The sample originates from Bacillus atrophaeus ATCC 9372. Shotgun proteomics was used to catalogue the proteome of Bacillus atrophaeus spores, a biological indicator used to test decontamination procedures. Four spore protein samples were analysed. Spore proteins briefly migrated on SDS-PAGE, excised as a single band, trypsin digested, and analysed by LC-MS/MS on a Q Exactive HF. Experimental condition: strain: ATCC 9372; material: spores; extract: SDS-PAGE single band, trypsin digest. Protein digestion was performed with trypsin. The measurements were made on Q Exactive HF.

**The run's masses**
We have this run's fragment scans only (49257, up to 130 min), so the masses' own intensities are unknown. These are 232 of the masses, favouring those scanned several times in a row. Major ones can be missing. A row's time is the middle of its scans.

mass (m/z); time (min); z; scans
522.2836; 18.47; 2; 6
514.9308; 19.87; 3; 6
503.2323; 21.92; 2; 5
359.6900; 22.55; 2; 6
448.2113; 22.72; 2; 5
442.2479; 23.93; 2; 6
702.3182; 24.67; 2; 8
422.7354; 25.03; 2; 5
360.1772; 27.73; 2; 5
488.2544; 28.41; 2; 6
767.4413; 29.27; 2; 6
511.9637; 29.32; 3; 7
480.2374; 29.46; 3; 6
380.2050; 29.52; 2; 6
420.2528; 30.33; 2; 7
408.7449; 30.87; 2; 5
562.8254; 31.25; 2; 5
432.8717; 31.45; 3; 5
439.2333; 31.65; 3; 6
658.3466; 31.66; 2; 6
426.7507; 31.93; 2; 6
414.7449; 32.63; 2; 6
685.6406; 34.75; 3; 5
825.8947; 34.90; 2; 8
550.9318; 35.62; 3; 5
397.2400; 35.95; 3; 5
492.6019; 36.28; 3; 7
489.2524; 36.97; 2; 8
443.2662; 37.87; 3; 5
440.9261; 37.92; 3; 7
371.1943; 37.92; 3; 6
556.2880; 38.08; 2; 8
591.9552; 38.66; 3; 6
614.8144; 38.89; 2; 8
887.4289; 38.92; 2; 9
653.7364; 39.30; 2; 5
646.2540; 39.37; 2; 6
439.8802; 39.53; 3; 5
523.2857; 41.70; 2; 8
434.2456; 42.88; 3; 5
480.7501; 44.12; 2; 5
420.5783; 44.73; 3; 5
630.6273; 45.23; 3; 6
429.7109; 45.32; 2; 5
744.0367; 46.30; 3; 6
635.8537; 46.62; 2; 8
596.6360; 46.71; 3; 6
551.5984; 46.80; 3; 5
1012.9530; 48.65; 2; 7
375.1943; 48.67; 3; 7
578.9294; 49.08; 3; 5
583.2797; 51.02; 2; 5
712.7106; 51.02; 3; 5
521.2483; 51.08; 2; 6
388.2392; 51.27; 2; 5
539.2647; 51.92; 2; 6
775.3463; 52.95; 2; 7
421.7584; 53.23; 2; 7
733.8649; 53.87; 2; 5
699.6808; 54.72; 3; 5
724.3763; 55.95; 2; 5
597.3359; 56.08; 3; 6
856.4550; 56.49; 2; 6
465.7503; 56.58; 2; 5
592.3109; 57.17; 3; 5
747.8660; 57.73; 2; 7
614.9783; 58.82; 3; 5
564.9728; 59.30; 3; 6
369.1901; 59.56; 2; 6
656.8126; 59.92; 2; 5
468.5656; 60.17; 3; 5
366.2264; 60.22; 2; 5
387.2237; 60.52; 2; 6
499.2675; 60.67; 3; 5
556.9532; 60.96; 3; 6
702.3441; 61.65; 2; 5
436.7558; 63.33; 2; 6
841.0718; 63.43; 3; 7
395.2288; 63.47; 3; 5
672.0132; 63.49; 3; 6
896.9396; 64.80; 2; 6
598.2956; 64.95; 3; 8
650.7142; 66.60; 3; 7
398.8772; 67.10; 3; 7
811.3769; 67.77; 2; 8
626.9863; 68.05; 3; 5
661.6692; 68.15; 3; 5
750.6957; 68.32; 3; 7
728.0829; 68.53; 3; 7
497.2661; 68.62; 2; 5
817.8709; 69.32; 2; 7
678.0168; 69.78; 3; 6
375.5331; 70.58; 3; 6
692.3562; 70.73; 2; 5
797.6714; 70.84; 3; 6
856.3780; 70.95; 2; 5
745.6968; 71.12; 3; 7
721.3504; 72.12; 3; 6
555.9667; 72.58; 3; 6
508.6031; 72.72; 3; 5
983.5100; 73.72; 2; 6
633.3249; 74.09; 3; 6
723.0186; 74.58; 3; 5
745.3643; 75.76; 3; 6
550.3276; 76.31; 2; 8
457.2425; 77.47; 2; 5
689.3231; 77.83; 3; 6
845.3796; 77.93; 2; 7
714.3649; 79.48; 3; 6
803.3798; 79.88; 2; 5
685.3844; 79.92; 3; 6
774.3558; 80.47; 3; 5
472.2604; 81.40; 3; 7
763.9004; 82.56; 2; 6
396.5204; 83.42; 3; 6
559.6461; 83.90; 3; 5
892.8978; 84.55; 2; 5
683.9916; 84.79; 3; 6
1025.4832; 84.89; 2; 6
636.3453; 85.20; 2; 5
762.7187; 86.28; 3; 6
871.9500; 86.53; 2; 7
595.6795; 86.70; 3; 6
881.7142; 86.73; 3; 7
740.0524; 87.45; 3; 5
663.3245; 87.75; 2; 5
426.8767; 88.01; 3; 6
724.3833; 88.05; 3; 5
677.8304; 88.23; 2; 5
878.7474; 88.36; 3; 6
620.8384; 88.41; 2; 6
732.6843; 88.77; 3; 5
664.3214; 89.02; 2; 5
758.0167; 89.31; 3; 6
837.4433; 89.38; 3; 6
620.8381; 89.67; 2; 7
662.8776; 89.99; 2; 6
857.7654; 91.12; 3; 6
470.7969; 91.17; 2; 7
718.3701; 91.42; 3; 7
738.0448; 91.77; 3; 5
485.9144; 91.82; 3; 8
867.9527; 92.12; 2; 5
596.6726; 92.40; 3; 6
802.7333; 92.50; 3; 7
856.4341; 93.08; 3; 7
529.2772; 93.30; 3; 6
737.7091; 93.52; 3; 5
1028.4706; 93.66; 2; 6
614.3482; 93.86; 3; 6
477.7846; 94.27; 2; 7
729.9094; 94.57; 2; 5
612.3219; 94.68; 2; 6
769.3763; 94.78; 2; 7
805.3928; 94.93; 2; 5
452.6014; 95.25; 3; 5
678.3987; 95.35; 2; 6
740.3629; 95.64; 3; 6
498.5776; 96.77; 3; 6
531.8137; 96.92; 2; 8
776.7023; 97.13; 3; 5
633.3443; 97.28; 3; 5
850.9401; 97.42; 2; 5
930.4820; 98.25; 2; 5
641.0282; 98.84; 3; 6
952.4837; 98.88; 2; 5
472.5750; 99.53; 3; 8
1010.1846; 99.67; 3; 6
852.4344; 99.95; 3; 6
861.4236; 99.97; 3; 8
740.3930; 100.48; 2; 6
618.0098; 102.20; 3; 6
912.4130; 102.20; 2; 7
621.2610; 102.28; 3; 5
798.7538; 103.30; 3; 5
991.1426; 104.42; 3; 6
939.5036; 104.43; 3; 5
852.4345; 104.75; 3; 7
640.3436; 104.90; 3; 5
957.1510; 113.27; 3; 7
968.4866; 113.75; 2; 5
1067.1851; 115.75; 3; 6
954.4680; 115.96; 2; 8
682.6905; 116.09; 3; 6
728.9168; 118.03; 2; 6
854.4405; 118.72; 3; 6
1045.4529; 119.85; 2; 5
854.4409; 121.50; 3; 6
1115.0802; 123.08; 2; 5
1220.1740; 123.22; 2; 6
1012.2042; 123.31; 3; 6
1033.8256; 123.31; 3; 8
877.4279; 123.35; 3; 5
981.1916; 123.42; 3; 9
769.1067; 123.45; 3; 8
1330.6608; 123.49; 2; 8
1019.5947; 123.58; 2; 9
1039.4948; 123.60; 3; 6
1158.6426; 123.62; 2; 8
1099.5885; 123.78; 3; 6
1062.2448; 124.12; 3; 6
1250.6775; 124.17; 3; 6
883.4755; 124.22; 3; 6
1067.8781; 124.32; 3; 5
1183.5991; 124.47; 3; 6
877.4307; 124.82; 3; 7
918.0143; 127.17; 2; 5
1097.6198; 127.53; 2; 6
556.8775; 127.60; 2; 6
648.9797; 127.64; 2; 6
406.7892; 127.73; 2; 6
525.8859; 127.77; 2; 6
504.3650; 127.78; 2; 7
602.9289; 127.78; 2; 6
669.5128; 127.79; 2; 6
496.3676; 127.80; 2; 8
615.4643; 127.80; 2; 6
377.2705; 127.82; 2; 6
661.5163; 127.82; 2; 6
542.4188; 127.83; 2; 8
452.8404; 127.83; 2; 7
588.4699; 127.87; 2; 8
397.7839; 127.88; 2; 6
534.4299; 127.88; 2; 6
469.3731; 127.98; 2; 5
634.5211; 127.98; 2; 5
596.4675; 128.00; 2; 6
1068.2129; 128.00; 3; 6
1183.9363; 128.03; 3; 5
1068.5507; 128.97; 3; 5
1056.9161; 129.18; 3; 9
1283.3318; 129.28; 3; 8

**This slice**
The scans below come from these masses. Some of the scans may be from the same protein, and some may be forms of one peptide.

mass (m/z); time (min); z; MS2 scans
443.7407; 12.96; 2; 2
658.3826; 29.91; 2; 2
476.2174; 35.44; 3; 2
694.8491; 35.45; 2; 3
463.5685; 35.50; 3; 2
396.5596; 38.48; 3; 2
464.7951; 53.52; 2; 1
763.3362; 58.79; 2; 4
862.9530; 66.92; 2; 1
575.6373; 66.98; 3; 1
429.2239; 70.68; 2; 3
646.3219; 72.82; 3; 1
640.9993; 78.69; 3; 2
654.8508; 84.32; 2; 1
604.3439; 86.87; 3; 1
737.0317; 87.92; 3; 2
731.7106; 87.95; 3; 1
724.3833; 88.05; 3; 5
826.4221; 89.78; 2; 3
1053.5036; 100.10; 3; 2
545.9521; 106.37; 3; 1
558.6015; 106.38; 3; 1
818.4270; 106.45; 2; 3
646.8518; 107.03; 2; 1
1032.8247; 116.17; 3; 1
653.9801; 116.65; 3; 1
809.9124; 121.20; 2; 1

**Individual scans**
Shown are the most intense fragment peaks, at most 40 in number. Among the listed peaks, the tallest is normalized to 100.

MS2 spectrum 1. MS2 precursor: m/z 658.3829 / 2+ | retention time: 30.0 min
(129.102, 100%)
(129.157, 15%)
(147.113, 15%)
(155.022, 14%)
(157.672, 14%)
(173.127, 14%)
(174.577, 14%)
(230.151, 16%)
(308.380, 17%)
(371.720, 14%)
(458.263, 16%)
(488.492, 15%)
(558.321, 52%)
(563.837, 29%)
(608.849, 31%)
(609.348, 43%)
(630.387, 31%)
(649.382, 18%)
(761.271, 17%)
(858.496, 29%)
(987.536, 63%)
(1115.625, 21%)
Shortlist:
  VTKEDIINAGKK	0.99
Protein: Metalloprotease (BATR1942_06230, A0ABM5LWT2)
Peak labels:
129.102	y1-H2O
987.536	y9
558.321	y10²⁺
609.348	y11²⁺ M+1
630.387	y6
608.849	y11²⁺
858.496	y8
1115.625	y10
649.382	precursor-H2O²⁺
458.263	b4
147.113	y1
173.127	a2

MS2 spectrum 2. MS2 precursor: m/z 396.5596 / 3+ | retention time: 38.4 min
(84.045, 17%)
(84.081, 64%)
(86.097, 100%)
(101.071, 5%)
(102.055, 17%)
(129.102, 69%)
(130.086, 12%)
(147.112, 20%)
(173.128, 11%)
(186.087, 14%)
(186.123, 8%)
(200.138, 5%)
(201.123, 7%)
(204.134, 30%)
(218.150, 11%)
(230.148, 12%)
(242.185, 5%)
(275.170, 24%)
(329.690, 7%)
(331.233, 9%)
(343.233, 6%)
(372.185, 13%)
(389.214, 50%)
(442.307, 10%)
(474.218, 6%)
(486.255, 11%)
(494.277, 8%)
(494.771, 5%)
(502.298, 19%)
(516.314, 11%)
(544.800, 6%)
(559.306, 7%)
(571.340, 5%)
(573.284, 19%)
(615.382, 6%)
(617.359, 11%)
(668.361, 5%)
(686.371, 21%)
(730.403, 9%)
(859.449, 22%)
Against scan 1, this peptide measures about 128.09 Da lighter. The peaks in common include scan 1's y1. Moved by the same mass, divided by the ion's charge: scan 1's y6 to 502.298 (y5 here), y8 to 730.403 (y7 here), y9 to 859.449 (y8 here), y10²⁺ to 494.277 (y9²⁺ here), y11²⁺ to 544.800 (y10²⁺ here).
Shortlist:
  VTKEDIINAGK	0.99
Protein: Metalloprotease (BATR1942_06230, A0ABM5LWT2)
Peak labels:
86.097	immonium L/I
129.102	y1-H2O
84.081	immonium K-NH3
389.214	y4
204.134	y2
275.170	y3
859.449	y8
686.371	b6
147.112	y1
573.284	b5
502.298	y5
84.045	immonium E-H2O
102.055	immonium E
186.087	NA internal
372.185	y4-NH3
230.148	TK internal
130.086	y1-NH3
486.255	KEDI internal
173.128	a2
730.403	y7
186.123	y2-H2O
494.277	y9²⁺
201.123	b2
474.218	TKED internal
615.382	y6
544.800	y10²⁺
668.361	b6-H2O

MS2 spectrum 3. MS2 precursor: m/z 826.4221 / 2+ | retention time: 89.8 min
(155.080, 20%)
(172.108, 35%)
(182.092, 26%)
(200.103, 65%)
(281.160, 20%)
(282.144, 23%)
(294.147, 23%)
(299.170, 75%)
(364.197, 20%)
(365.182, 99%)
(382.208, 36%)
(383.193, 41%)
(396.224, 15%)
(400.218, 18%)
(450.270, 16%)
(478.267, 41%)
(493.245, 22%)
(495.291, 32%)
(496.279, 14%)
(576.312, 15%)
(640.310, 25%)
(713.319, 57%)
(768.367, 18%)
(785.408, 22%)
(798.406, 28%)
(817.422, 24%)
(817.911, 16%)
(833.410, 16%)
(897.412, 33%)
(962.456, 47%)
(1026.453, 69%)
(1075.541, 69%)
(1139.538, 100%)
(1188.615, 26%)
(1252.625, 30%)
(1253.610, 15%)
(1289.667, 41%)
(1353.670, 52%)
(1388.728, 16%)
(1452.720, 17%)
Shortlist:
  QAVTIIEEQFQAM[Oxidation]K	0.99
Protein: Metalloprotease (BATR1942_06230, A0ABM5LWT2)
Peak labels:
1139.538	y9
365.182	y3
299.170	b3
1075.541	y9-CH4SO
1026.453	y8
200.103	b2
1353.670	y11
962.456	y8-CH4SO
383.193	b4-NH3
1289.667	y11-CH4SO
382.208	b4-H2O
172.108	a2
897.412	y7
495.291	b5-H2O
1252.625	y10
182.092	b2-H2O
640.310	y5
817.422	precursor-H2O²⁺
294.147	y2
282.144	b3-NH3
493.245	y4
281.160	b3-H2O
400.218	b4
768.367	y6
833.410	y7-CH4SO
817.911	precursor-NH3²⁺
576.312	y5-CH4SO
496.279	b5-NH3

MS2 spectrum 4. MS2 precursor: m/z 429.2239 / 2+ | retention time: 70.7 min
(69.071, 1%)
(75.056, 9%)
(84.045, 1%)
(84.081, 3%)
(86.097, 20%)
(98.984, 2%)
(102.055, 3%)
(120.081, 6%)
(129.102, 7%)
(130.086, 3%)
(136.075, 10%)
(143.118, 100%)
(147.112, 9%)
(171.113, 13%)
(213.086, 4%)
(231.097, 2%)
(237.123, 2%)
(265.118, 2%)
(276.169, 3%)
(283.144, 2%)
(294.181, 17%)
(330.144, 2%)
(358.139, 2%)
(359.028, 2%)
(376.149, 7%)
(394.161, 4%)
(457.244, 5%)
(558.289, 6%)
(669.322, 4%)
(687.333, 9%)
Shortlist:
  GIETYFK	0.99
Protein: Metalloprotease (BATR1942_06230, A0ABM5LWT2)
Peak labels:
143.118	a2
86.097	immonium L/I
294.181	y2
171.113	b2
136.075	immonium Y
147.112	y1
687.333	y5
376.149	ETY-H2O internal
129.102	y1-H2O
120.081	immonium F
558.289	y4
457.244	y3
394.161	ETY internal
669.322	y5-H2O
213.086	ET-H2O internal
130.086	y1-NH3
102.055	immonium E
84.081	immonium K-NH3
276.169	y2-H2O
231.097	ET internal
265.118	TY internal
237.123	TY-CO internal
84.045	immonium E-H2O

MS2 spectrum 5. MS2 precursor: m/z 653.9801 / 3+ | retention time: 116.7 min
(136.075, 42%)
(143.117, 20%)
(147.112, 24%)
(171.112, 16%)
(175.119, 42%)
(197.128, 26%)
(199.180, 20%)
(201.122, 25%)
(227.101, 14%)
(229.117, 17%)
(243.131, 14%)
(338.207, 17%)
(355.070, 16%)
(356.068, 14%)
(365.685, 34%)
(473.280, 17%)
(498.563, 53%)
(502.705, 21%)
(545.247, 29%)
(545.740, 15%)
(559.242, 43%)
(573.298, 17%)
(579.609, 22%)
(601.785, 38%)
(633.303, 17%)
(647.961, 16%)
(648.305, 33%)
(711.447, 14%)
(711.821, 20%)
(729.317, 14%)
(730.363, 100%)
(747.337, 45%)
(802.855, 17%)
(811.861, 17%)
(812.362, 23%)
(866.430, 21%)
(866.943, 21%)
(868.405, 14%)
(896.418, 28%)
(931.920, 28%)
Shortlist: no reliable match

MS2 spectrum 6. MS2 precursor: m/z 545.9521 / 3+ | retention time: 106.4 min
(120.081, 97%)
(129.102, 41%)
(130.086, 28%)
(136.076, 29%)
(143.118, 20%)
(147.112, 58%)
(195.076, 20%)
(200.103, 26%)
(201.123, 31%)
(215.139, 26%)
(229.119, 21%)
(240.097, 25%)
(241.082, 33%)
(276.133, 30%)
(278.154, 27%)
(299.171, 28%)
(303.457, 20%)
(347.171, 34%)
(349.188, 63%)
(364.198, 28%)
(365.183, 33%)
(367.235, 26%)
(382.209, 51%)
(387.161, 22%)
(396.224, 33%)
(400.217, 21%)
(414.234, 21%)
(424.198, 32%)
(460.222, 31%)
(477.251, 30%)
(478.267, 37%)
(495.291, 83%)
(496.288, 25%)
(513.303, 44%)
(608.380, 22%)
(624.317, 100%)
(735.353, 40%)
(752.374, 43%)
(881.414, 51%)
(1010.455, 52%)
Relative to scan 3, the neutral mass is about 16.00 Da lighter. Shared peaks include that scan's b2, b3 and b4. Moved by the same mass: scan 3's y2 to 278.154, y3 to 349.188, y4 to 477.251, y5 to 624.317, y6 to 752.374.
Shortlist:
  QAVTIIEEQFQAMK	0.99
Protein: Metalloprotease (BATR1942_06230, A0ABM5LWT2)
Peak labels:
624.317	y5
120.081	immonium F
495.291	b5-H2O
349.188	y3
147.112	y1
1010.455	y8
382.209	b4-H2O
881.414	y7
513.303	b5
752.374	y6
129.102	y1-H2O
735.353	y6-NH3
347.171	FQA internal
201.123	VT internal
460.222	y4-NH3
276.133	QF internal
477.251	y4
130.086	y1-NH3
299.171	b3
278.154	y2
200.103	b2
215.139	TI internal
608.380	b6-H2O
400.217	b4

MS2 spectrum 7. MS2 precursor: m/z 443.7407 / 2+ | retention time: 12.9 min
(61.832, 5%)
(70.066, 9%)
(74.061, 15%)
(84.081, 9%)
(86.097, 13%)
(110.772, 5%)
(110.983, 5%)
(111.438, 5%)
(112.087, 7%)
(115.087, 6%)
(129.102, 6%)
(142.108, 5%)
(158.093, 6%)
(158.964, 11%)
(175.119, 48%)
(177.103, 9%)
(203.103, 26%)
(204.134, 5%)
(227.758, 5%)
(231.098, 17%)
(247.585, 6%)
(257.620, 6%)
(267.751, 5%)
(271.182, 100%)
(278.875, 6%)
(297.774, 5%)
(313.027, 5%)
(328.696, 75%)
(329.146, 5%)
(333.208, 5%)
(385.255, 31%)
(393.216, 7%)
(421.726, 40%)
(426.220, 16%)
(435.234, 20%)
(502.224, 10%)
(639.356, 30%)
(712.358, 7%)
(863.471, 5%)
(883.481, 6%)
Shortlist:
  TEDRPLR	0.99
Protein: Metalloprotease (BATR1942_06230, A0ABM5LWT2)
Peak labels:
271.182	y4²⁺
328.696	y5²⁺
175.119	y1
385.255	y3
639.356	y5-NH3
203.103	a2
231.098	b2
74.061	a1
86.097	immonium L/I
502.224	b4
70.066	immonium P
712.358	b6
393.216	y6²⁺
112.087	immonium R-NH3
158.093	y1-NH3

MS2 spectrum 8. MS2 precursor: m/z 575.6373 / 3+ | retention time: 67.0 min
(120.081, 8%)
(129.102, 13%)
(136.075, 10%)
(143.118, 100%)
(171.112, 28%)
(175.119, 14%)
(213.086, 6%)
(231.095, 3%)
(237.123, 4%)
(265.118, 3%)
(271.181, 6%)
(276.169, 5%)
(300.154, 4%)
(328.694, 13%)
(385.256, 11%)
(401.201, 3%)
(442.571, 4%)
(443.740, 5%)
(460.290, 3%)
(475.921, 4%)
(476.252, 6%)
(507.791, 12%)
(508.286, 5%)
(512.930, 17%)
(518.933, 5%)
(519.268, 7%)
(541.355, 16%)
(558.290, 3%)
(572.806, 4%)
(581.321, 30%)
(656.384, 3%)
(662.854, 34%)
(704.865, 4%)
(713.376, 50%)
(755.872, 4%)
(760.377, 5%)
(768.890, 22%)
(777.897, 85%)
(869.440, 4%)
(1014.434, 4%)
Against scan 7, this peptide measures about 838.42 Da heavier. Shared peaks include that scan's y1, y3, y4²⁺ and y5²⁺.
Shortlist:
  GIETYFKTEDRPLR	0.99
Protein: Metalloprotease (BATR1942_06230, A0ABM5LWT2)
Peak labels:
143.118	a2
777.897	y12²⁺
713.376	y11²⁺
662.854	y10²⁺
581.321	y9²⁺
171.112	b2
768.890	y12-H2O²⁺
541.355	y4
175.119	y1
328.694	y5²⁺
507.791	y8²⁺
385.256	y3
136.075	immonium Y
120.081	immonium F
519.268	y12³⁺ M+1
213.086	ET-H2O internal
271.181	y4²⁺
476.252	y11³⁺ M+1
443.740	y7²⁺
518.933	y12³⁺
276.169	FK internal
475.921	y11³⁺
237.123	TY-CO internal
869.440	y7-NH3
300.154	b3
572.806	y9-NH3²⁺
704.865	y11-NH3²⁺
265.118	TY internal
656.384	y5
231.095	ET internal
401.201	b4

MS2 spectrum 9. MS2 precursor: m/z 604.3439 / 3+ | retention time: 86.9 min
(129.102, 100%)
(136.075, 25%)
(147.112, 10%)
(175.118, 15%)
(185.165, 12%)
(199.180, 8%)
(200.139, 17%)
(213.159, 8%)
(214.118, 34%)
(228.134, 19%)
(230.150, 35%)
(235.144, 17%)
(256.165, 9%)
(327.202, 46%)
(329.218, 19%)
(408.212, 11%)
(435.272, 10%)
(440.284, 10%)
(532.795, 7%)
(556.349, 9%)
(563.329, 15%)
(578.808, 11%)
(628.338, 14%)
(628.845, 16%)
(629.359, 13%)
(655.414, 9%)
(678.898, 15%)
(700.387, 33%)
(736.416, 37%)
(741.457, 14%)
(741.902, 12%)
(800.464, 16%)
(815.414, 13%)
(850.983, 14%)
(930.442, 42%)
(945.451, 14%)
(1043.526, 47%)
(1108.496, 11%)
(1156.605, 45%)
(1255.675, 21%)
Shortlist:
  TKVNIVIIDDHQLFR	0.99
Protein: Two-component response regulator (BATR1942_15640, A0ABM5M1N6)
Peak labels:
1043.526	y8
327.202	VNI internal
1156.605	y9
930.442	y7
736.416	b13-H2O²⁺
230.150	b2
214.118	VN internal
700.387	y5
1255.675	y10
228.134	NI internal
329.218	b3
200.139	NI-CO internal
628.845	y10²⁺ M+1
175.118	y1
563.329	y4
628.338	y10²⁺
815.414	y6
185.165	IV-CO internal
741.902	y12²⁺
408.212	y6²⁺
578.808	y9²⁺
440.284	NIVI internal
435.272	y3
655.414	b6
556.349	b5
213.159	IV internal

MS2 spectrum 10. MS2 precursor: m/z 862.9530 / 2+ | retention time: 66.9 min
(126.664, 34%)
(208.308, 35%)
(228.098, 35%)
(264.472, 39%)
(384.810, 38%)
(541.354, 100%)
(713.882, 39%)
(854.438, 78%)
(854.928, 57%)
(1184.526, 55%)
Shortlist:
  GIETYFKTEDRPLR	0.60
Protein: Metalloprotease (BATR1942_06230, A0ABM5LWT2), if the peptide is right
Peak labels:
541.354	y4
854.438	precursor-NH3²⁺
1184.526	b10

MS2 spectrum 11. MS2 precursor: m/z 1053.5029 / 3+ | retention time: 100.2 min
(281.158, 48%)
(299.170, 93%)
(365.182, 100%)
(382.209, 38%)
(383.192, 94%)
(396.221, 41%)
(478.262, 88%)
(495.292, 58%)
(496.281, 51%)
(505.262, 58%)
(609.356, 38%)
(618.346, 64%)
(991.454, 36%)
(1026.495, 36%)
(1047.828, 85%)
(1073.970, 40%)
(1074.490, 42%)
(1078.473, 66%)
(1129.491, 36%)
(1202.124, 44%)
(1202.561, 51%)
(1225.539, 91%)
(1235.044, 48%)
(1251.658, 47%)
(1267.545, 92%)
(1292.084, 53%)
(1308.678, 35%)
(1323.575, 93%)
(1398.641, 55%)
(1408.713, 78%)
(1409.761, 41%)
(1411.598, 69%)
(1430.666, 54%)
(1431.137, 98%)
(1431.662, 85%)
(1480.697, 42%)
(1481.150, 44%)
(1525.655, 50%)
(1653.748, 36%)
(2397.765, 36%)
Shortlist:
  QAVTIIEEQFQAM[Oxidation]KNGEFSEEDIEQTK	0.90
Protein: Metalloprotease (BATR1942_06230, A0ABM5LWT2)
Peak labels:
383.192	b4-NH3
1323.575	y22²⁺
299.170	b3
1225.539	y10
1047.828	precursor-NH3³⁺
1411.598	y12
1078.473	y9
618.346	y5
505.262	y4
495.292	b5-H2O
1430.666	y24²⁺
496.281	b5-NH3
1525.655	y13
281.158	b3-H2O
1073.970	y18²⁺
609.356	b6-NH3
382.209	b4-H2O
991.454	y8
1653.748	y14
1129.491	y19-NH3²⁺

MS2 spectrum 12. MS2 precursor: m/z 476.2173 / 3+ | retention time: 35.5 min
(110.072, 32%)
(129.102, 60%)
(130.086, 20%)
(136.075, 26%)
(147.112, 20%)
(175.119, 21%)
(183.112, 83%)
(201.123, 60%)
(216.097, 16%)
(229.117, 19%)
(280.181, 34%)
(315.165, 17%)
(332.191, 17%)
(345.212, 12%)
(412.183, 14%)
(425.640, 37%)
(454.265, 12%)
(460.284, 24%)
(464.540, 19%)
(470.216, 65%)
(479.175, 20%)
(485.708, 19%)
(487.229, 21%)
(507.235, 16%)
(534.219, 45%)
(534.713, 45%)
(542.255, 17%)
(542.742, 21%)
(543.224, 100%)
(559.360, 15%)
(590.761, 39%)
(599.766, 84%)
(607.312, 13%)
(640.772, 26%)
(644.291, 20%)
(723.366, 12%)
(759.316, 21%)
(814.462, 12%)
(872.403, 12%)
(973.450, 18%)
Shortlist:
  EVIDEEDVKQGK, carrying a calcium ion in place of two protons (+37.947 Da) at an undetermined site	0.90
Protein: Metalloprotease (BATR1942_06230, A0ABM5LWT2)
Peak labels:
543.224	y9²⁺
599.766	y10²⁺
470.216	precursor-H2O³⁺
129.102	y1-H2O
201.123	a2
534.713	y9-NH3²⁺
534.219	y9-H2O²⁺
590.761	y10-H2O²⁺
280.181	y5²⁺
640.772	b11²⁺
460.284	y4
147.112	y1
130.086	y1-NH3
229.117	b2
485.708	y8²⁺
315.165	y3-NH3
332.191	y3
559.360	y5
412.183	y7-H2O²⁺

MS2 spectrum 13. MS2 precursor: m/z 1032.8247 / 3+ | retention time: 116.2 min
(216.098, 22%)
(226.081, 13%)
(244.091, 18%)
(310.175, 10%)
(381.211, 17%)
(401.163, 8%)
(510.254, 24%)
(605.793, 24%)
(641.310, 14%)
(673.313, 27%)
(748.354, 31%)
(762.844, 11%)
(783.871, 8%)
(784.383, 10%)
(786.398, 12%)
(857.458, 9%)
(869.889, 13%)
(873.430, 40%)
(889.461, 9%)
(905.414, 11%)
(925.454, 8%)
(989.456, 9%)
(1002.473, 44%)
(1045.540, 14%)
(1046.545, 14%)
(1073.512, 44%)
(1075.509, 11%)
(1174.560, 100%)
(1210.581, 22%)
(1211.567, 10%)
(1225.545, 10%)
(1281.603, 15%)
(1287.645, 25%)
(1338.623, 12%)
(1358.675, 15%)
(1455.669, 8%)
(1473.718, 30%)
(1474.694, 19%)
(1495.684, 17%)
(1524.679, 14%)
Shortlist:
  NEPYALHVN[Deamidated]GEIDAVDAITAESLYEAYK	0.85
Protein: Metalloprotease (BATR1942_06230, A0ABM5LWT2)
Peak labels:
1174.560	y10
1002.473	y8
1073.512	y9
873.430	y7
1473.718	y13
673.313	y5
1287.645	y11
510.254	y4
216.098	a2
244.091	b2
381.211	y3
1358.675	y12
1524.679	b14
869.889	b16²⁺
226.081	b2-H2O
786.398	y6
1338.623	b12
905.414	b17²⁺
762.844	b14²⁺
1225.545	b11
310.175	y2
401.163	VN[Deamidated]GE internal

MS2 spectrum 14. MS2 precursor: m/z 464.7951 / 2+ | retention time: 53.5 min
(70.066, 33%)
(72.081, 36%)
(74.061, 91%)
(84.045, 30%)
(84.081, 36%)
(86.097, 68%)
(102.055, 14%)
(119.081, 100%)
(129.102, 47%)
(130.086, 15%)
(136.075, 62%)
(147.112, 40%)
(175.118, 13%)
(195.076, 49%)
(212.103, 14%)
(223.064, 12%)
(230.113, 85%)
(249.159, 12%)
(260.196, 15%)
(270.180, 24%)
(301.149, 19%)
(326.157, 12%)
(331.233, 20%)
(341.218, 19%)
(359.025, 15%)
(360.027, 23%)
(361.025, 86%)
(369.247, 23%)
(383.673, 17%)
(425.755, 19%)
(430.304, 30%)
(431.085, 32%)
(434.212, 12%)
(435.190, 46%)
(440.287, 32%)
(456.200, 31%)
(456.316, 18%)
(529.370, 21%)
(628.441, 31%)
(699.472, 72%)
Shortlist:
  TQAVVVAIK	0.99
Protein: Two-component response regulator (BATR1942_15640, A0ABM5M1N6)
Peak labels:
74.061	a1
230.113	b2
699.472	y7
86.097	immonium L/I
129.102	y1-H2O
147.112	y1
72.081	immonium V
84.081	immonium K-NH3
628.441	y6
84.045	immonium Q-NH3
430.304	y4
270.180	AVV internal
369.247	AVVV internal
529.370	y5
331.233	y3
301.149	b3
130.086	y1-NH3
260.196	y2
212.103	b2-H2O

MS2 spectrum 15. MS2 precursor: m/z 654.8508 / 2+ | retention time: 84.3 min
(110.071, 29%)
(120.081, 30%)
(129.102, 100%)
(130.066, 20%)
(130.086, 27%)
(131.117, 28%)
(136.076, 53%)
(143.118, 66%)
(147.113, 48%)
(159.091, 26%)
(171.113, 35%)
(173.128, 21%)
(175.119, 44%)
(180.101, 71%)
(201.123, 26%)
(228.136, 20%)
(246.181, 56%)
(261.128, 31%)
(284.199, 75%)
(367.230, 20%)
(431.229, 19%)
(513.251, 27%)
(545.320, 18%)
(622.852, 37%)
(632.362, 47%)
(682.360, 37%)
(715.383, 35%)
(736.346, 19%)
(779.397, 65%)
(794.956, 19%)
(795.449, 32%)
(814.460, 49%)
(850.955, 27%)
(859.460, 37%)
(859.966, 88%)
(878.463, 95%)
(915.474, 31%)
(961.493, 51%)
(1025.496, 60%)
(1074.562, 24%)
Shortlist:
  GLLM[Oxidation]VM[Oxidation]SGIEVK	0.99
Protein: Metalloprotease (BATR1942_06230, A0ABM5LWT2)
Peak labels:
129.102	y1-H2O
878.463	y8
284.199	b3
143.118	a2
779.397	y7
1025.496	y9
246.181	y2
147.113	y1
632.362	y6
622.852	precursor-CH4SO²⁺
171.113	b2
130.086	y1-NH3
513.251	y9²⁺
431.229	b4

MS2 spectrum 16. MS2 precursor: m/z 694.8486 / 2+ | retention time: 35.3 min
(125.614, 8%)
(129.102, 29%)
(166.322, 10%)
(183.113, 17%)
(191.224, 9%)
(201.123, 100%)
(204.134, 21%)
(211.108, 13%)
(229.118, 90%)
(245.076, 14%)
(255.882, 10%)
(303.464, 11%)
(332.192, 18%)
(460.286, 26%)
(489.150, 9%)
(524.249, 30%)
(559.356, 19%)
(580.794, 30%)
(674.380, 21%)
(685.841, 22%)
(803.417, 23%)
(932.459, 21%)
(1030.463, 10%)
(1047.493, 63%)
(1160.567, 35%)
Compared with scan 12, this peptide measures about 37.95 Da lighter. The peaks in common include scan 12's b2, y3, y4 and y5. Shifted by that mass, divided by the ion's charge: that scan's y9²⁺ to 524.249, y10²⁺ to 580.794.
Shortlist:
  EVIDEEDVKQGK	0.99
Protein: Metalloprotease (BATR1942_06230, A0ABM5LWT2)
Peak labels:
201.123	a2
229.118	b2
1047.493	y9
1160.567	y10
580.794	y10²⁺
524.249	y9²⁺
129.102	y1-H2O
460.286	y4
803.417	y7
685.841	precursor-H2O²⁺
674.380	y6
932.459	y8
204.134	y2
559.356	y5
332.192	y3
245.076	DE internal
211.108	b2-H2O
1030.463	y9-NH3

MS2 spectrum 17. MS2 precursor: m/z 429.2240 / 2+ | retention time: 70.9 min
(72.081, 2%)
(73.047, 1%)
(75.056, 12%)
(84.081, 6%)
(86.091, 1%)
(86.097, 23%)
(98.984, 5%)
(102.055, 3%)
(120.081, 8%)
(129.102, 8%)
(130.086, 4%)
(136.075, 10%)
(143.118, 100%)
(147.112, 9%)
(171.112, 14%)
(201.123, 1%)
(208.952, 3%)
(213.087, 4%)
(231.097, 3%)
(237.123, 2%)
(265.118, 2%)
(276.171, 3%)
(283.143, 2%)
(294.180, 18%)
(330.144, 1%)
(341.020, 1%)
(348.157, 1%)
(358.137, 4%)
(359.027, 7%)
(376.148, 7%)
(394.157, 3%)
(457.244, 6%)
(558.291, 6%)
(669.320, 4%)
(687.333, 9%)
Same precursor as scan 4 and at about the same time. Recurring here: that scan's b2, y1, y2, y3, y4 and y5.
Shortlist:
  GIETYFK	0.99
Protein: Metalloprotease (BATR1942_06230, A0ABM5LWT2)
Peak labels:
143.118	a2
86.097	immonium L/I
294.180	y2
171.112	b2
136.075	immonium Y
147.112	y1
687.333	y5
120.081	immonium F
129.102	y1-H2O
376.148	ETY-H2O internal
457.244	y3
558.291	y4
84.081	immonium K-NH3
669.320	y5-H2O
130.086	y1-NH3
213.087	ET-H2O internal
102.055	immonium E
394.157	ETY internal
276.171	y2-H2O
231.097	ET internal
237.123	TY-CO internal
265.118	TY internal

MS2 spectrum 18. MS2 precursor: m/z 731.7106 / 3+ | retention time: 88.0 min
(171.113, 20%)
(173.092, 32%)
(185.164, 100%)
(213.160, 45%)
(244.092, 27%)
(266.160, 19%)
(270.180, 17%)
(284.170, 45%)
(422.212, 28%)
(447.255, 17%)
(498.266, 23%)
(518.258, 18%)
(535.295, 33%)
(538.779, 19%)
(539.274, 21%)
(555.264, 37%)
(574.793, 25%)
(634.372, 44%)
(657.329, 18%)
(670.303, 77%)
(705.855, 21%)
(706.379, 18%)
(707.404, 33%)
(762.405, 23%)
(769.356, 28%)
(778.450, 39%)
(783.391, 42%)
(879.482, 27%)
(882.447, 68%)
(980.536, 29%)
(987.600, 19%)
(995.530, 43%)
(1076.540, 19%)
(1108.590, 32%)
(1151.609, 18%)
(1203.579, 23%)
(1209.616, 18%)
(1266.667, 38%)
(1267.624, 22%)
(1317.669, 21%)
Shortlist:
  TALKQDQLDLYVIGDVDHK plus a sodium ion in place of a proton (+21.982 Da), site not determined	0.40
Protein: Metalloprotease (BATR1942_06230, A0ABM5LWT2), if the peptide is right
Peak labels:
670.303	y6
882.447	y8
284.170	y2
783.391	y7
173.092	b2
574.793	b10²⁺
498.266	y4
762.405	b13²⁺
705.855	b12²⁺
266.160	y2-H2O
518.258	b9²⁺
270.180	VIG internal

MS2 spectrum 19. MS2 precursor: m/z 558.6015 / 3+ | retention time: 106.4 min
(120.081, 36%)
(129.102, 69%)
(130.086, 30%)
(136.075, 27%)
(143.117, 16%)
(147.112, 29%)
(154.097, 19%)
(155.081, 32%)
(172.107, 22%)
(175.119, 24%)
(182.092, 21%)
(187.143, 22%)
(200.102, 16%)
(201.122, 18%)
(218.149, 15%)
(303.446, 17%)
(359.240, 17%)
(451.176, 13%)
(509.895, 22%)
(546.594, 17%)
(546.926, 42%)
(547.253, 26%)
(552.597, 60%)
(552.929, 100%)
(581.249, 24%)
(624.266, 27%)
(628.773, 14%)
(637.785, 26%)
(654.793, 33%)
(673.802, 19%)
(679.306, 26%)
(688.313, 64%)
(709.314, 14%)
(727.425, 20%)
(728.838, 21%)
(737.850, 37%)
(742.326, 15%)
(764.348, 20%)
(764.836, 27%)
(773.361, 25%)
Shortlist:
  QAVTIIEEQFQAMK and a calcium ion in place of two protons (+37.947 Da), position not fixed by the fragments	0.35
Protein: Metalloprotease (BATR1942_06230, A0ABM5LWT2), if the peptide is right
Peak labels:
552.929	precursor-NH3³⁺
129.102	y1-H2O
688.313	y11²⁺
552.597	precursor-H2O³⁺
737.850	y12²⁺
120.081	immonium F
130.086	y1-NH3
147.112	y1
679.306	y11-H2O²⁺
637.785	y10²⁺
773.361	y13²⁺
581.249	y9²⁺
172.107	a2
182.092	b2-H2O
728.838	y12-H2O²⁺
201.122	VT internal
200.102	b2

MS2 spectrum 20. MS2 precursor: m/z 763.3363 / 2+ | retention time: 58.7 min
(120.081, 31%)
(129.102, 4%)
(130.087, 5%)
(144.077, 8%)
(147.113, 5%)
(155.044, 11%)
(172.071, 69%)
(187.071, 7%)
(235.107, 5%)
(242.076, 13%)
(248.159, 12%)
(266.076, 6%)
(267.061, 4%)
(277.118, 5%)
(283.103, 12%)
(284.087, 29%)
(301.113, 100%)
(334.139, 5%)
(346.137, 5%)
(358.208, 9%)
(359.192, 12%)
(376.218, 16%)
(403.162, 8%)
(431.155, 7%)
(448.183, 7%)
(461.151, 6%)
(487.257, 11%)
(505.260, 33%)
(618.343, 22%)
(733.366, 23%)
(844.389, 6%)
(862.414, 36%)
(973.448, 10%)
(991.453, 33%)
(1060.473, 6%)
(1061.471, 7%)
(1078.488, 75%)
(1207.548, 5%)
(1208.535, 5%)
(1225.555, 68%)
Against scan 11, the neutral mass is about 1632.83 Da lighter. The peaks in common include that scan's y4, y5, y8, y9 and y10.
Shortlist:
  NGEFSEEDIEQTK	0.99
Protein: Metalloprotease (BATR1942_06230, A0ABM5LWT2)
Peak labels:
301.113	b3
1078.488	y9
172.071	b2
1225.555	y10
862.414	y7
991.453	y8
505.260	y4
120.081	immonium F
284.087	b3-NH3
733.366	y6
618.343	y5
376.218	y3
248.159	y2
359.192	y3-NH3
283.103	b3-H2O
155.044	b2-NH3
973.448	y8-H2O
358.208	y3-H2O
144.077	a2
187.071	GE internal
1061.471	y9-NH3
448.183	b4
431.155	b4-NH3
1060.473	y9-H2O
461.151	SEED internal
147.113	y1
235.107	FS internal
334.139	GEF internal
1208.535	y10-NH3
130.087	y1-NH3
277.118	EF internal
1207.548	y10-H2O
129.102	y1-H2O

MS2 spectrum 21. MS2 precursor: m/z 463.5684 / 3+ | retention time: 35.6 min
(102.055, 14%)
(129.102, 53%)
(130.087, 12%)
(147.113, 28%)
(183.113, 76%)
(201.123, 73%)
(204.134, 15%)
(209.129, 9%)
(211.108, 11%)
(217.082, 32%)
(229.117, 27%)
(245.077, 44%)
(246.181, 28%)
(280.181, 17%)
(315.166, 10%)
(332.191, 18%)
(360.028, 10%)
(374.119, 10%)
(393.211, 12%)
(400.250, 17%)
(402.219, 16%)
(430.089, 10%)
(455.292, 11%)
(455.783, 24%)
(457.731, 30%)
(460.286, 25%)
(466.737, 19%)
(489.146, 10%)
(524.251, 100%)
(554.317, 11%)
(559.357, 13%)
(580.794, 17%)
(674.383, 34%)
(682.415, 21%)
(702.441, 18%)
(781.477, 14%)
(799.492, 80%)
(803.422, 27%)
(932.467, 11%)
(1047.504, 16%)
The same neutral mass as scan 16, in a different charge state and at about the same time. Shared peaks include that scan's y4, y5, y6, y7, y8, y9, y9²⁺ and y10²⁺.
Shortlist:
  EVIDEEDVKQGK	0.99
Protein: Metalloprotease (BATR1942_06230, A0ABM5LWT2)
Peak labels:
524.251	y9²⁺
201.123	a2
129.102	y1-H2O
245.077	DE internal
674.383	y6
217.082	DE-CO internal
457.731	y8-H2O²⁺
147.113	y1
803.422	y7
229.117	b2
460.286	y4
466.737	y8²⁺
332.191	y3
580.794	y10²⁺
280.181	y5²⁺
402.219	y7²⁺
1047.504	y9
204.134	y2
102.055	a1
559.357	y5
130.087	y1-NH3
393.211	y7-H2O²⁺
211.108	b2-H2O
932.467	y8
374.119	DEE internal
489.146	DEED internal
315.166	y3-NH3
Another precursor seems to contribute: KPTLIEVK (2+), giving y2 246.181, b6 682.415, y6 702.441, b7 781.477, y7 799.492

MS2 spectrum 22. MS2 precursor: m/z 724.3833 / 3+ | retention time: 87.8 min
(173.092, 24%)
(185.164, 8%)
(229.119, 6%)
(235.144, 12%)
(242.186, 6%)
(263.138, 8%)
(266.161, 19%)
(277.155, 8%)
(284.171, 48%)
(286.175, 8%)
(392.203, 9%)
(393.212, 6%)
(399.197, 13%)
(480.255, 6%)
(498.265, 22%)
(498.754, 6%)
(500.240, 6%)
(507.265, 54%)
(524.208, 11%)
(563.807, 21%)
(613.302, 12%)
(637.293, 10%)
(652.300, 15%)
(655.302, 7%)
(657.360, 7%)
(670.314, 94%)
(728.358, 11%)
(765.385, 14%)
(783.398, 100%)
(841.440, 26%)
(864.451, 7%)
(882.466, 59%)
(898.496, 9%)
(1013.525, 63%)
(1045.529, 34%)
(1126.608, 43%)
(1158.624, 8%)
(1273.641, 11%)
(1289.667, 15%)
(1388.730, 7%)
Shortlist:
  TALKQDQLDLYVIGDVDHK	0.99
Protein: Metalloprotease (BATR1942_06230, A0ABM5LWT2)
Peak labels:
783.398	y7
670.314	y6
1013.525	b9
882.466	y8
507.265	b9²⁺
284.171	y2
1126.608	b10
1045.529	y9
173.092	b2
498.265	y4
563.807	b10²⁺
266.161	y2-H2O
1289.667	b11
652.300	y6-H2O
765.385	y7-H2O
399.197	y3
235.144	YV-CO internal
1273.641	y11
898.496	b8
392.203	y7²⁺
286.175	b3
277.155	LY internal
263.138	YV internal
1388.730	b12
864.451	y8-H2O
657.360	b6
393.212	b7²⁺
229.119	LD internal
242.186	LK internal
498.754	b9-NH3²⁺
480.255	y4-H2O

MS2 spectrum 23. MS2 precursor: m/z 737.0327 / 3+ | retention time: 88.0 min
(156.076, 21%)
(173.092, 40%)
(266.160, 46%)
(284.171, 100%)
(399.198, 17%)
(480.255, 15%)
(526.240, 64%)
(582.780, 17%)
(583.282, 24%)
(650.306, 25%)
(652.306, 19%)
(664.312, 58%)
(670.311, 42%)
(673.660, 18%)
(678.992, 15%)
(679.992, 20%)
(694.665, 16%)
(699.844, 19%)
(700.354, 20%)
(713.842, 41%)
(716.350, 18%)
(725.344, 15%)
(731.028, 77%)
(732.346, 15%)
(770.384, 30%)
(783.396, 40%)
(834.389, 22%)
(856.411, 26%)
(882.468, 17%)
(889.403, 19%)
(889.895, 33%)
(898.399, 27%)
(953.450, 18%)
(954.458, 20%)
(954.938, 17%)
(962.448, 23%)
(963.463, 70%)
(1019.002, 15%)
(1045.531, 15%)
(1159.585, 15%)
Relative to scan 22, the neutral mass is about 37.95 Da heavier. The peaks in common include scan 22's b2, y2, y3, y6, y7, y8 and y9. Moved by the same mass, divided by the ion's charge: that scan's b9²⁺ to 526.240, b10²⁺ to 582.780.
Shortlist:
  TALKQDQLDLYVIGDVDHK with a calcium ion in place of two protons (+37.947 Da) (unlocalised)	0.90
Protein: Metalloprotease (BATR1942_06230, A0ABM5LWT2)
Peak labels:
284.171	y2
731.028	precursor-H2O³⁺
963.463	b17²⁺
526.240	b9²⁺
664.312	b11²⁺
266.160	y2-H2O
670.311	y6
713.842	b12²⁺
173.092	b2
783.396	y7
889.895	y15-NH3²⁺
770.384	b13²⁺
898.399	y15²⁺
856.411	b15²⁺
583.282	b10²⁺ M+1
962.448	y16²⁺
834.389	y14²⁺
954.458	b17-H2O²⁺
652.306	y6-H2O
889.403	y15-H2O²⁺
953.450	y16-H2O²⁺
954.938	b17-NH3²⁺
399.198	y3
882.468	y8
582.780	b10²⁺
1019.002	y17²⁺
1045.531	y9
480.255	y4-H2O

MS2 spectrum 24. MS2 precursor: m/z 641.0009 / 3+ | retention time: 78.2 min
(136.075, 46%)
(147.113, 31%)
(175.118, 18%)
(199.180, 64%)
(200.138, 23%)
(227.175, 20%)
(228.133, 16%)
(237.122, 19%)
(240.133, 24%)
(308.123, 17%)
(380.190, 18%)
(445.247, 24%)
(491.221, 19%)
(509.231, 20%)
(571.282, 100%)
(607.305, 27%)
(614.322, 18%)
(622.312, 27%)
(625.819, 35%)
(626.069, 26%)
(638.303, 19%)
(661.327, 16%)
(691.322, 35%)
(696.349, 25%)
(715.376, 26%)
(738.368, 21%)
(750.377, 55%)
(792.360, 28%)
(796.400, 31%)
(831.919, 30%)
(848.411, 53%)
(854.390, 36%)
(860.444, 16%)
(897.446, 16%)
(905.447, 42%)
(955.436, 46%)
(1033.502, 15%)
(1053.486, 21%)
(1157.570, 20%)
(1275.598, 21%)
Shortlist:
  EKASLAYYAASRVESFK via the M+1 peak	0.60
Protein: Metalloprotease (BATR1942_06230, A0ABM5LWT2), if the peptide is right
Peak labels:
136.075	immonium Y
796.400	y14²⁺
147.113	y1
831.919	y15²⁺
696.349	y12²⁺
240.133	b2-H2O

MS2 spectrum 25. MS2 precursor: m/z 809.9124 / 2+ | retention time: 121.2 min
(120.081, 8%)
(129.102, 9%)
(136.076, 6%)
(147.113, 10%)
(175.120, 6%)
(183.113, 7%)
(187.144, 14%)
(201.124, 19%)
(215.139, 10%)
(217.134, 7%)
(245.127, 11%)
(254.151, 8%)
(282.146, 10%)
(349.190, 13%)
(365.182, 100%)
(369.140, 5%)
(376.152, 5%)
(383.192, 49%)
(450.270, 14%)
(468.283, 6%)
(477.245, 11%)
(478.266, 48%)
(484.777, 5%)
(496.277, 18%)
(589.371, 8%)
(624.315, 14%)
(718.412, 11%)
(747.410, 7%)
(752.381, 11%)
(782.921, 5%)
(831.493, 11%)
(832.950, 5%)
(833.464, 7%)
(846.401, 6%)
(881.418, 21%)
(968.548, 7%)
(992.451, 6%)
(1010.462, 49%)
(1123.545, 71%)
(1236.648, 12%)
Compared with scan 6, the neutral mass is about 17.02 Da lighter. Shared peaks include that scan's y1, y3, y4, y5, y6, y7 and y8. Moved by the same mass: that scan's b3 to 282.146, b4 to 383.192, b5 to 496.277.
Shortlist:
  [Gln->pyro-Glu]-QAVTIIEEQFQAMK	0.99
Protein: Metalloprotease (BATR1942_06230, A0ABM5LWT2)
Peak labels:
365.182	b4-H2O
1123.545	y9
1010.462	y8
383.192	b4
478.266	b5-H2O
881.418	y7
201.124	VT internal
496.277	b5
624.315	y5
187.144	TI-CO internal
349.190	y3
752.381	y6
477.245	y4
147.113	y1
215.139	TI internal
282.146	b3
129.102	y1-H2O
254.151	a3
120.081	immonium F
183.113	VT-H2O internal
468.283	a5
992.451	y8-H2O

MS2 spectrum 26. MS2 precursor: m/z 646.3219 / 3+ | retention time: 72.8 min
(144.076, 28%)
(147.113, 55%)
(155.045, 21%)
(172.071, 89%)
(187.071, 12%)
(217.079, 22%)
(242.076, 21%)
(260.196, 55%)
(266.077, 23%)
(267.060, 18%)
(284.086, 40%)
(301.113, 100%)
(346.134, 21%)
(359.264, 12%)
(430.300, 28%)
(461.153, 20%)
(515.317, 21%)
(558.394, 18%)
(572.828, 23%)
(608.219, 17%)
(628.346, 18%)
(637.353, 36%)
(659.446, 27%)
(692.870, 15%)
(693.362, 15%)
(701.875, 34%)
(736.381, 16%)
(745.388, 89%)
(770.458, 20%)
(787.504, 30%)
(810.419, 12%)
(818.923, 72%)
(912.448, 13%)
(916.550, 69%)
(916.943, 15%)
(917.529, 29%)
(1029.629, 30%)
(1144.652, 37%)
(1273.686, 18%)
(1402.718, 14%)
Compared with scan 20, this peptide measures about 411.29 Da heavier. Recurring here: that scan's b2, b3 and y1. Moved by the same mass: that scan's y2 to 659.446 (y6 here), y3 to 787.504 (y7 here), y4 to 916.550 (y8 here), y5 to 1029.629 (y9 here), y6 to 1144.652 (y10 here).
Shortlist:
  NGEFSEEDIEQTKAVIK	0.99
Protein: Metalloprotease (BATR1942_06230, A0ABM5LWT2)
Peak labels:
301.113	b3
172.071	b2
745.388	y13²⁺
818.923	y14²⁺
916.550	y8
147.113	y1
260.196	y2
284.086	b3-NH3
1144.652	y10
637.353	y11²⁺
701.875	y12²⁺
787.504	y7
1029.629	y9
144.076	a2
430.300	y4
659.446	y6
572.828	y10²⁺
515.317	y9²⁺
155.045	b2-NH3
461.153	SEED internal
558.394	y5
1273.686	y11
628.346	y11-H2O²⁺
736.381	y13-H2O²⁺
692.870	y12-H2O²⁺
693.362	y12-NH3²⁺
810.419	y14-NH3²⁺
359.264	y3
187.071	GE internal

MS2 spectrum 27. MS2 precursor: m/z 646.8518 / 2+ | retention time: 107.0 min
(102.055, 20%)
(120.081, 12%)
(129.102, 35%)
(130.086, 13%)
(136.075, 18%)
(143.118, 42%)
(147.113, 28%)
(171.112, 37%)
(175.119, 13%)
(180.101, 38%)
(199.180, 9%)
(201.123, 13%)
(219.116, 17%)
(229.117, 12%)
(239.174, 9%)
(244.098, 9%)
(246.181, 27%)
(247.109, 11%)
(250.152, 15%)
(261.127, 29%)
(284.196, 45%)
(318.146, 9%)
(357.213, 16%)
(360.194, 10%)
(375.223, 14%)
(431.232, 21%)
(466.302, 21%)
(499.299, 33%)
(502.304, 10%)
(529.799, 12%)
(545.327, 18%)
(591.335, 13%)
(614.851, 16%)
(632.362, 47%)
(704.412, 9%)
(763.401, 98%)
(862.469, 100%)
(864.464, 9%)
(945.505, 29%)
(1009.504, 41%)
Relative to scan 15, the neutral mass is about 16.00 Da lighter. Shared peaks include that scan's b2, b3, b4, y1, y2 and y6. Moved by the same mass: that scan's y7 to 763.401, y8 to 862.469, y9 to 1009.504.
Shortlist:
  GLLM[Oxidation]VMSGIEVK	0.99
Protein: Metalloprotease (BATR1942_06230, A0ABM5LWT2)
Peak labels:
862.469	y8
763.401	y7
632.362	y6
284.196	b3
143.118	a2
1009.504	y9
171.112	b2
129.102	y1-H2O
261.127	LM[Oxidation] internal
945.505	y9-CH4SO
147.113	y1
246.181	y2
466.302	b5-CH4SO
431.232	b4
102.055	immonium E
545.327	y5
219.116	M[Oxidation]V-CO internal
357.213	y3-H2O
614.851	precursor-CH4SO²⁺
375.223	y3
130.086	y1-NH3
201.123	EV-CO internal
229.117	EV internal
247.109	M[Oxidation]V internal
360.194	LM[Oxidation]V internal
318.146	VMS internal

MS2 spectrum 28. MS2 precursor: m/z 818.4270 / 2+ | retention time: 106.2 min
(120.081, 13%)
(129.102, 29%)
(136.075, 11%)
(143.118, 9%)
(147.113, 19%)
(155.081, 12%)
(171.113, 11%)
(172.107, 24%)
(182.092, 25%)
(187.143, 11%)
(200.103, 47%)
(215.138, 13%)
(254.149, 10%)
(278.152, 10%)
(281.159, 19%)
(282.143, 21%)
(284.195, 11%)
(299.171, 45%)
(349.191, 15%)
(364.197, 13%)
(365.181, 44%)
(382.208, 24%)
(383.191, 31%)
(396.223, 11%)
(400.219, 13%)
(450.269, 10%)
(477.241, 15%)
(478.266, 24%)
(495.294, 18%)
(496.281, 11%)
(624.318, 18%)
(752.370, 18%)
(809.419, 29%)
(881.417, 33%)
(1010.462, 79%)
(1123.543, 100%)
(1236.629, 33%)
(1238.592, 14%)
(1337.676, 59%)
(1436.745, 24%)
Same neutral mass as scan 6, in a different charge state and at about the same time. Recurring here: scan 6's b4, y1, y2, y3, y5, y6, y7 and y8.
Shortlist:
  QAVTIIEEQFQAMK	0.99
Protein: Metalloprotease (BATR1942_06230, A0ABM5LWT2)
Peak labels:
1123.543	y9
1010.462	y8
1337.676	y11
200.103	b2
299.171	b3
881.417	y7
1236.629	y10
383.191	b4-NH3
809.419	precursor-H2O²⁺
129.102	y1-H2O
182.092	b2-H2O
172.107	a2
1436.745	y12
382.208	b4-H2O
282.143	b3-NH3
281.159	b3-H2O
147.113	y1
495.294	b5-H2O
752.370	y6
624.318	y5
349.191	y3
120.081	immonium F
400.219	b4
215.138	TI internal
187.143	TI-CO internal
496.281	b5-NH3
171.113	AV internal
278.152	y2
143.118	AV-CO internal

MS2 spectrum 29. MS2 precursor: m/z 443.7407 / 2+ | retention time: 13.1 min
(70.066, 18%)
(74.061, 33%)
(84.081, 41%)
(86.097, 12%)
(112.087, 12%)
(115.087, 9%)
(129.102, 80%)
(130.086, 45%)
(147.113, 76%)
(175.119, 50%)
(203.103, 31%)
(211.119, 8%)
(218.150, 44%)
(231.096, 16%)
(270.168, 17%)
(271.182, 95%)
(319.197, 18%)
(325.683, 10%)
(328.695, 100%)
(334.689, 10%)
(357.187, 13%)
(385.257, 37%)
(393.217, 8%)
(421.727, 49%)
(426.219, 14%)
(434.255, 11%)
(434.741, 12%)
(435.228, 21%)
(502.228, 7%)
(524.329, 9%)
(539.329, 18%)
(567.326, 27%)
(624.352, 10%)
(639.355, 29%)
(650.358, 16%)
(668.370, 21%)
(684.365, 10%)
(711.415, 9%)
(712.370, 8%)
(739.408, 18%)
The same precursor as scan 7 and at about the same time. Recurring here: that scan's b2, b4, b6, y1, y3, y4²⁺, y5²⁺ and y6²⁺.
Shortlist:
  TEDRPLR	0.95
Protein: Metalloprotease (BATR1942_06230, A0ABM5LWT2)
Peak labels:
328.695	y5²⁺
271.182	y4²⁺
175.119	y1
385.257	y3
74.061	a1
203.103	a2
639.355	y5-NH3
435.228	precursor-NH3²⁺
70.066	immonium P
231.096	b2
86.097	immonium L/I
434.741	precursor-H2O²⁺
112.087	immonium R-NH3
684.365	a6
524.329	y4-NH3
712.370	b6
393.217	y6²⁺
502.228	b4
Another precursor seems to contribute: AREPITAK (2+), giving y1 147.113, y2 218.150, y3 319.197, b3 357.187, b5 567.326, b6 668.370, b7 739.408

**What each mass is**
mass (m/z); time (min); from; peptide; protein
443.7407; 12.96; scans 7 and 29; TEDRPLR; Metalloprotease (A0ABM5LWT2)
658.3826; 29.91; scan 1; VTKEDIINAGKK; Metalloprotease (A0ABM5LWT2)
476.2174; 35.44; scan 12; EVIDEEDVKQGK, carrying a calcium ion in place of two protons (+37.947 Da) at an undetermined site; Metalloprotease (A0ABM5LWT2)
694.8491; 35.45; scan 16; EVIDEEDVKQGK; Metalloprotease (A0ABM5LWT2)
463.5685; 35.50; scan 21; EVIDEEDVKQGK; Metalloprotease (A0ABM5LWT2)
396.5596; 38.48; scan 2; VTKEDIINAGK; Metalloprotease (A0ABM5LWT2)
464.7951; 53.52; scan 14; TQAVVVAIK; Two-component response regulator (A0ABM5M1N6)
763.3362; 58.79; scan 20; NGEFSEEDIEQTK; Metalloprotease (A0ABM5LWT2)
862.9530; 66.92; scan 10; GIETYFKTEDRPLR (uncertain); Metalloprotease (A0ABM5LWT2), if the peptide is right
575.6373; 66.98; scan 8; GIETYFKTEDRPLR; Metalloprotease (A0ABM5LWT2)
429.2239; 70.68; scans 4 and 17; GIETYFK; Metalloprotease (A0ABM5LWT2)
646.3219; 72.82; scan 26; NGEFSEEDIEQTKAVIK; Metalloprotease (A0ABM5LWT2)
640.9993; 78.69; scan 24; EKASLAYYAASRVESFK via the M+1 peak (uncertain); Metalloprotease (A0ABM5LWT2), if the peptide is right
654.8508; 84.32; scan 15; GLLM[Oxidation]VM[Oxidation]SGIEVK; Metalloprotease (A0ABM5LWT2)
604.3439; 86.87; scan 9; TKVNIVIIDDHQLFR; Two-component response regulator (A0ABM5M1N6)
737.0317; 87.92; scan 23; TALKQDQLDLYVIGDVDHK, carrying a calcium ion in place of two protons (+37.947 Da) at an undetermined site; Metalloprotease (A0ABM5LWT2)
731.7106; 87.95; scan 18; TALKQDQLDLYVIGDVDHK and a sodium ion in place of a proton (+21.982 Da), position not fixed by the fragments (only a guess); Metalloprotease (A0ABM5LWT2), if the peptide is right
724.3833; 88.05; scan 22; TALKQDQLDLYVIGDVDHK; Metalloprotease (A0ABM5LWT2)
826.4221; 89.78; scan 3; QAVTIIEEQFQAM[Oxidation]K; Metalloprotease (A0ABM5LWT2)
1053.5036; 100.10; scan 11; QAVTIIEEQFQAM[Oxidation]KNGEFSEEDIEQTK; Metalloprotease (A0ABM5LWT2)
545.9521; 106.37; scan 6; QAVTIIEEQFQAMK; Metalloprotease (A0ABM5LWT2)
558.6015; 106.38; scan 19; QAVTIIEEQFQAMK and a calcium ion in place of two protons (+37.947 Da), position not fixed by the fragments (only a guess); Metalloprotease (A0ABM5LWT2), if the peptide is right
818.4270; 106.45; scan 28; QAVTIIEEQFQAMK; Metalloprotease (A0ABM5LWT2)
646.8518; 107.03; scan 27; GLLM[Oxidation]VMSGIEVK; Metalloprotease (A0ABM5LWT2)
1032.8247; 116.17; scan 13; NEPYALHVN[Deamidated]GEIDAVDAITAESLYEAYK; Metalloprotease (A0ABM5LWT2)
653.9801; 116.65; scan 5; not assigned; -
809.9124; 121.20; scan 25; [Gln->pyro-Glu]-QAVTIIEEQFQAMK; Metalloprotease (A0ABM5LWT2)

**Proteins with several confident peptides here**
- Scans 1, 2, 3, 4, 6, 7, 8, 11, 12, 13, 15, 16, 17, 20, 21, 22, 23, 25, 26, 27, 28 and 29: 13 peptides of Metalloprotease (BATR1942_06230, A0ABM5LWT2). These scans cover residues 168-214, 219-232, 247-258, 315-326, 330-360 and 399-410 of its 426 residues. Scans 10, 18, 19 and 24 may belong here too.
- Scans 9 and 14: 2 peptides of Two-component response regulator (BATR1942_15640, A0ABM5M1N6). These scans cover residues 2-16 and 214-222 of its 229 residues.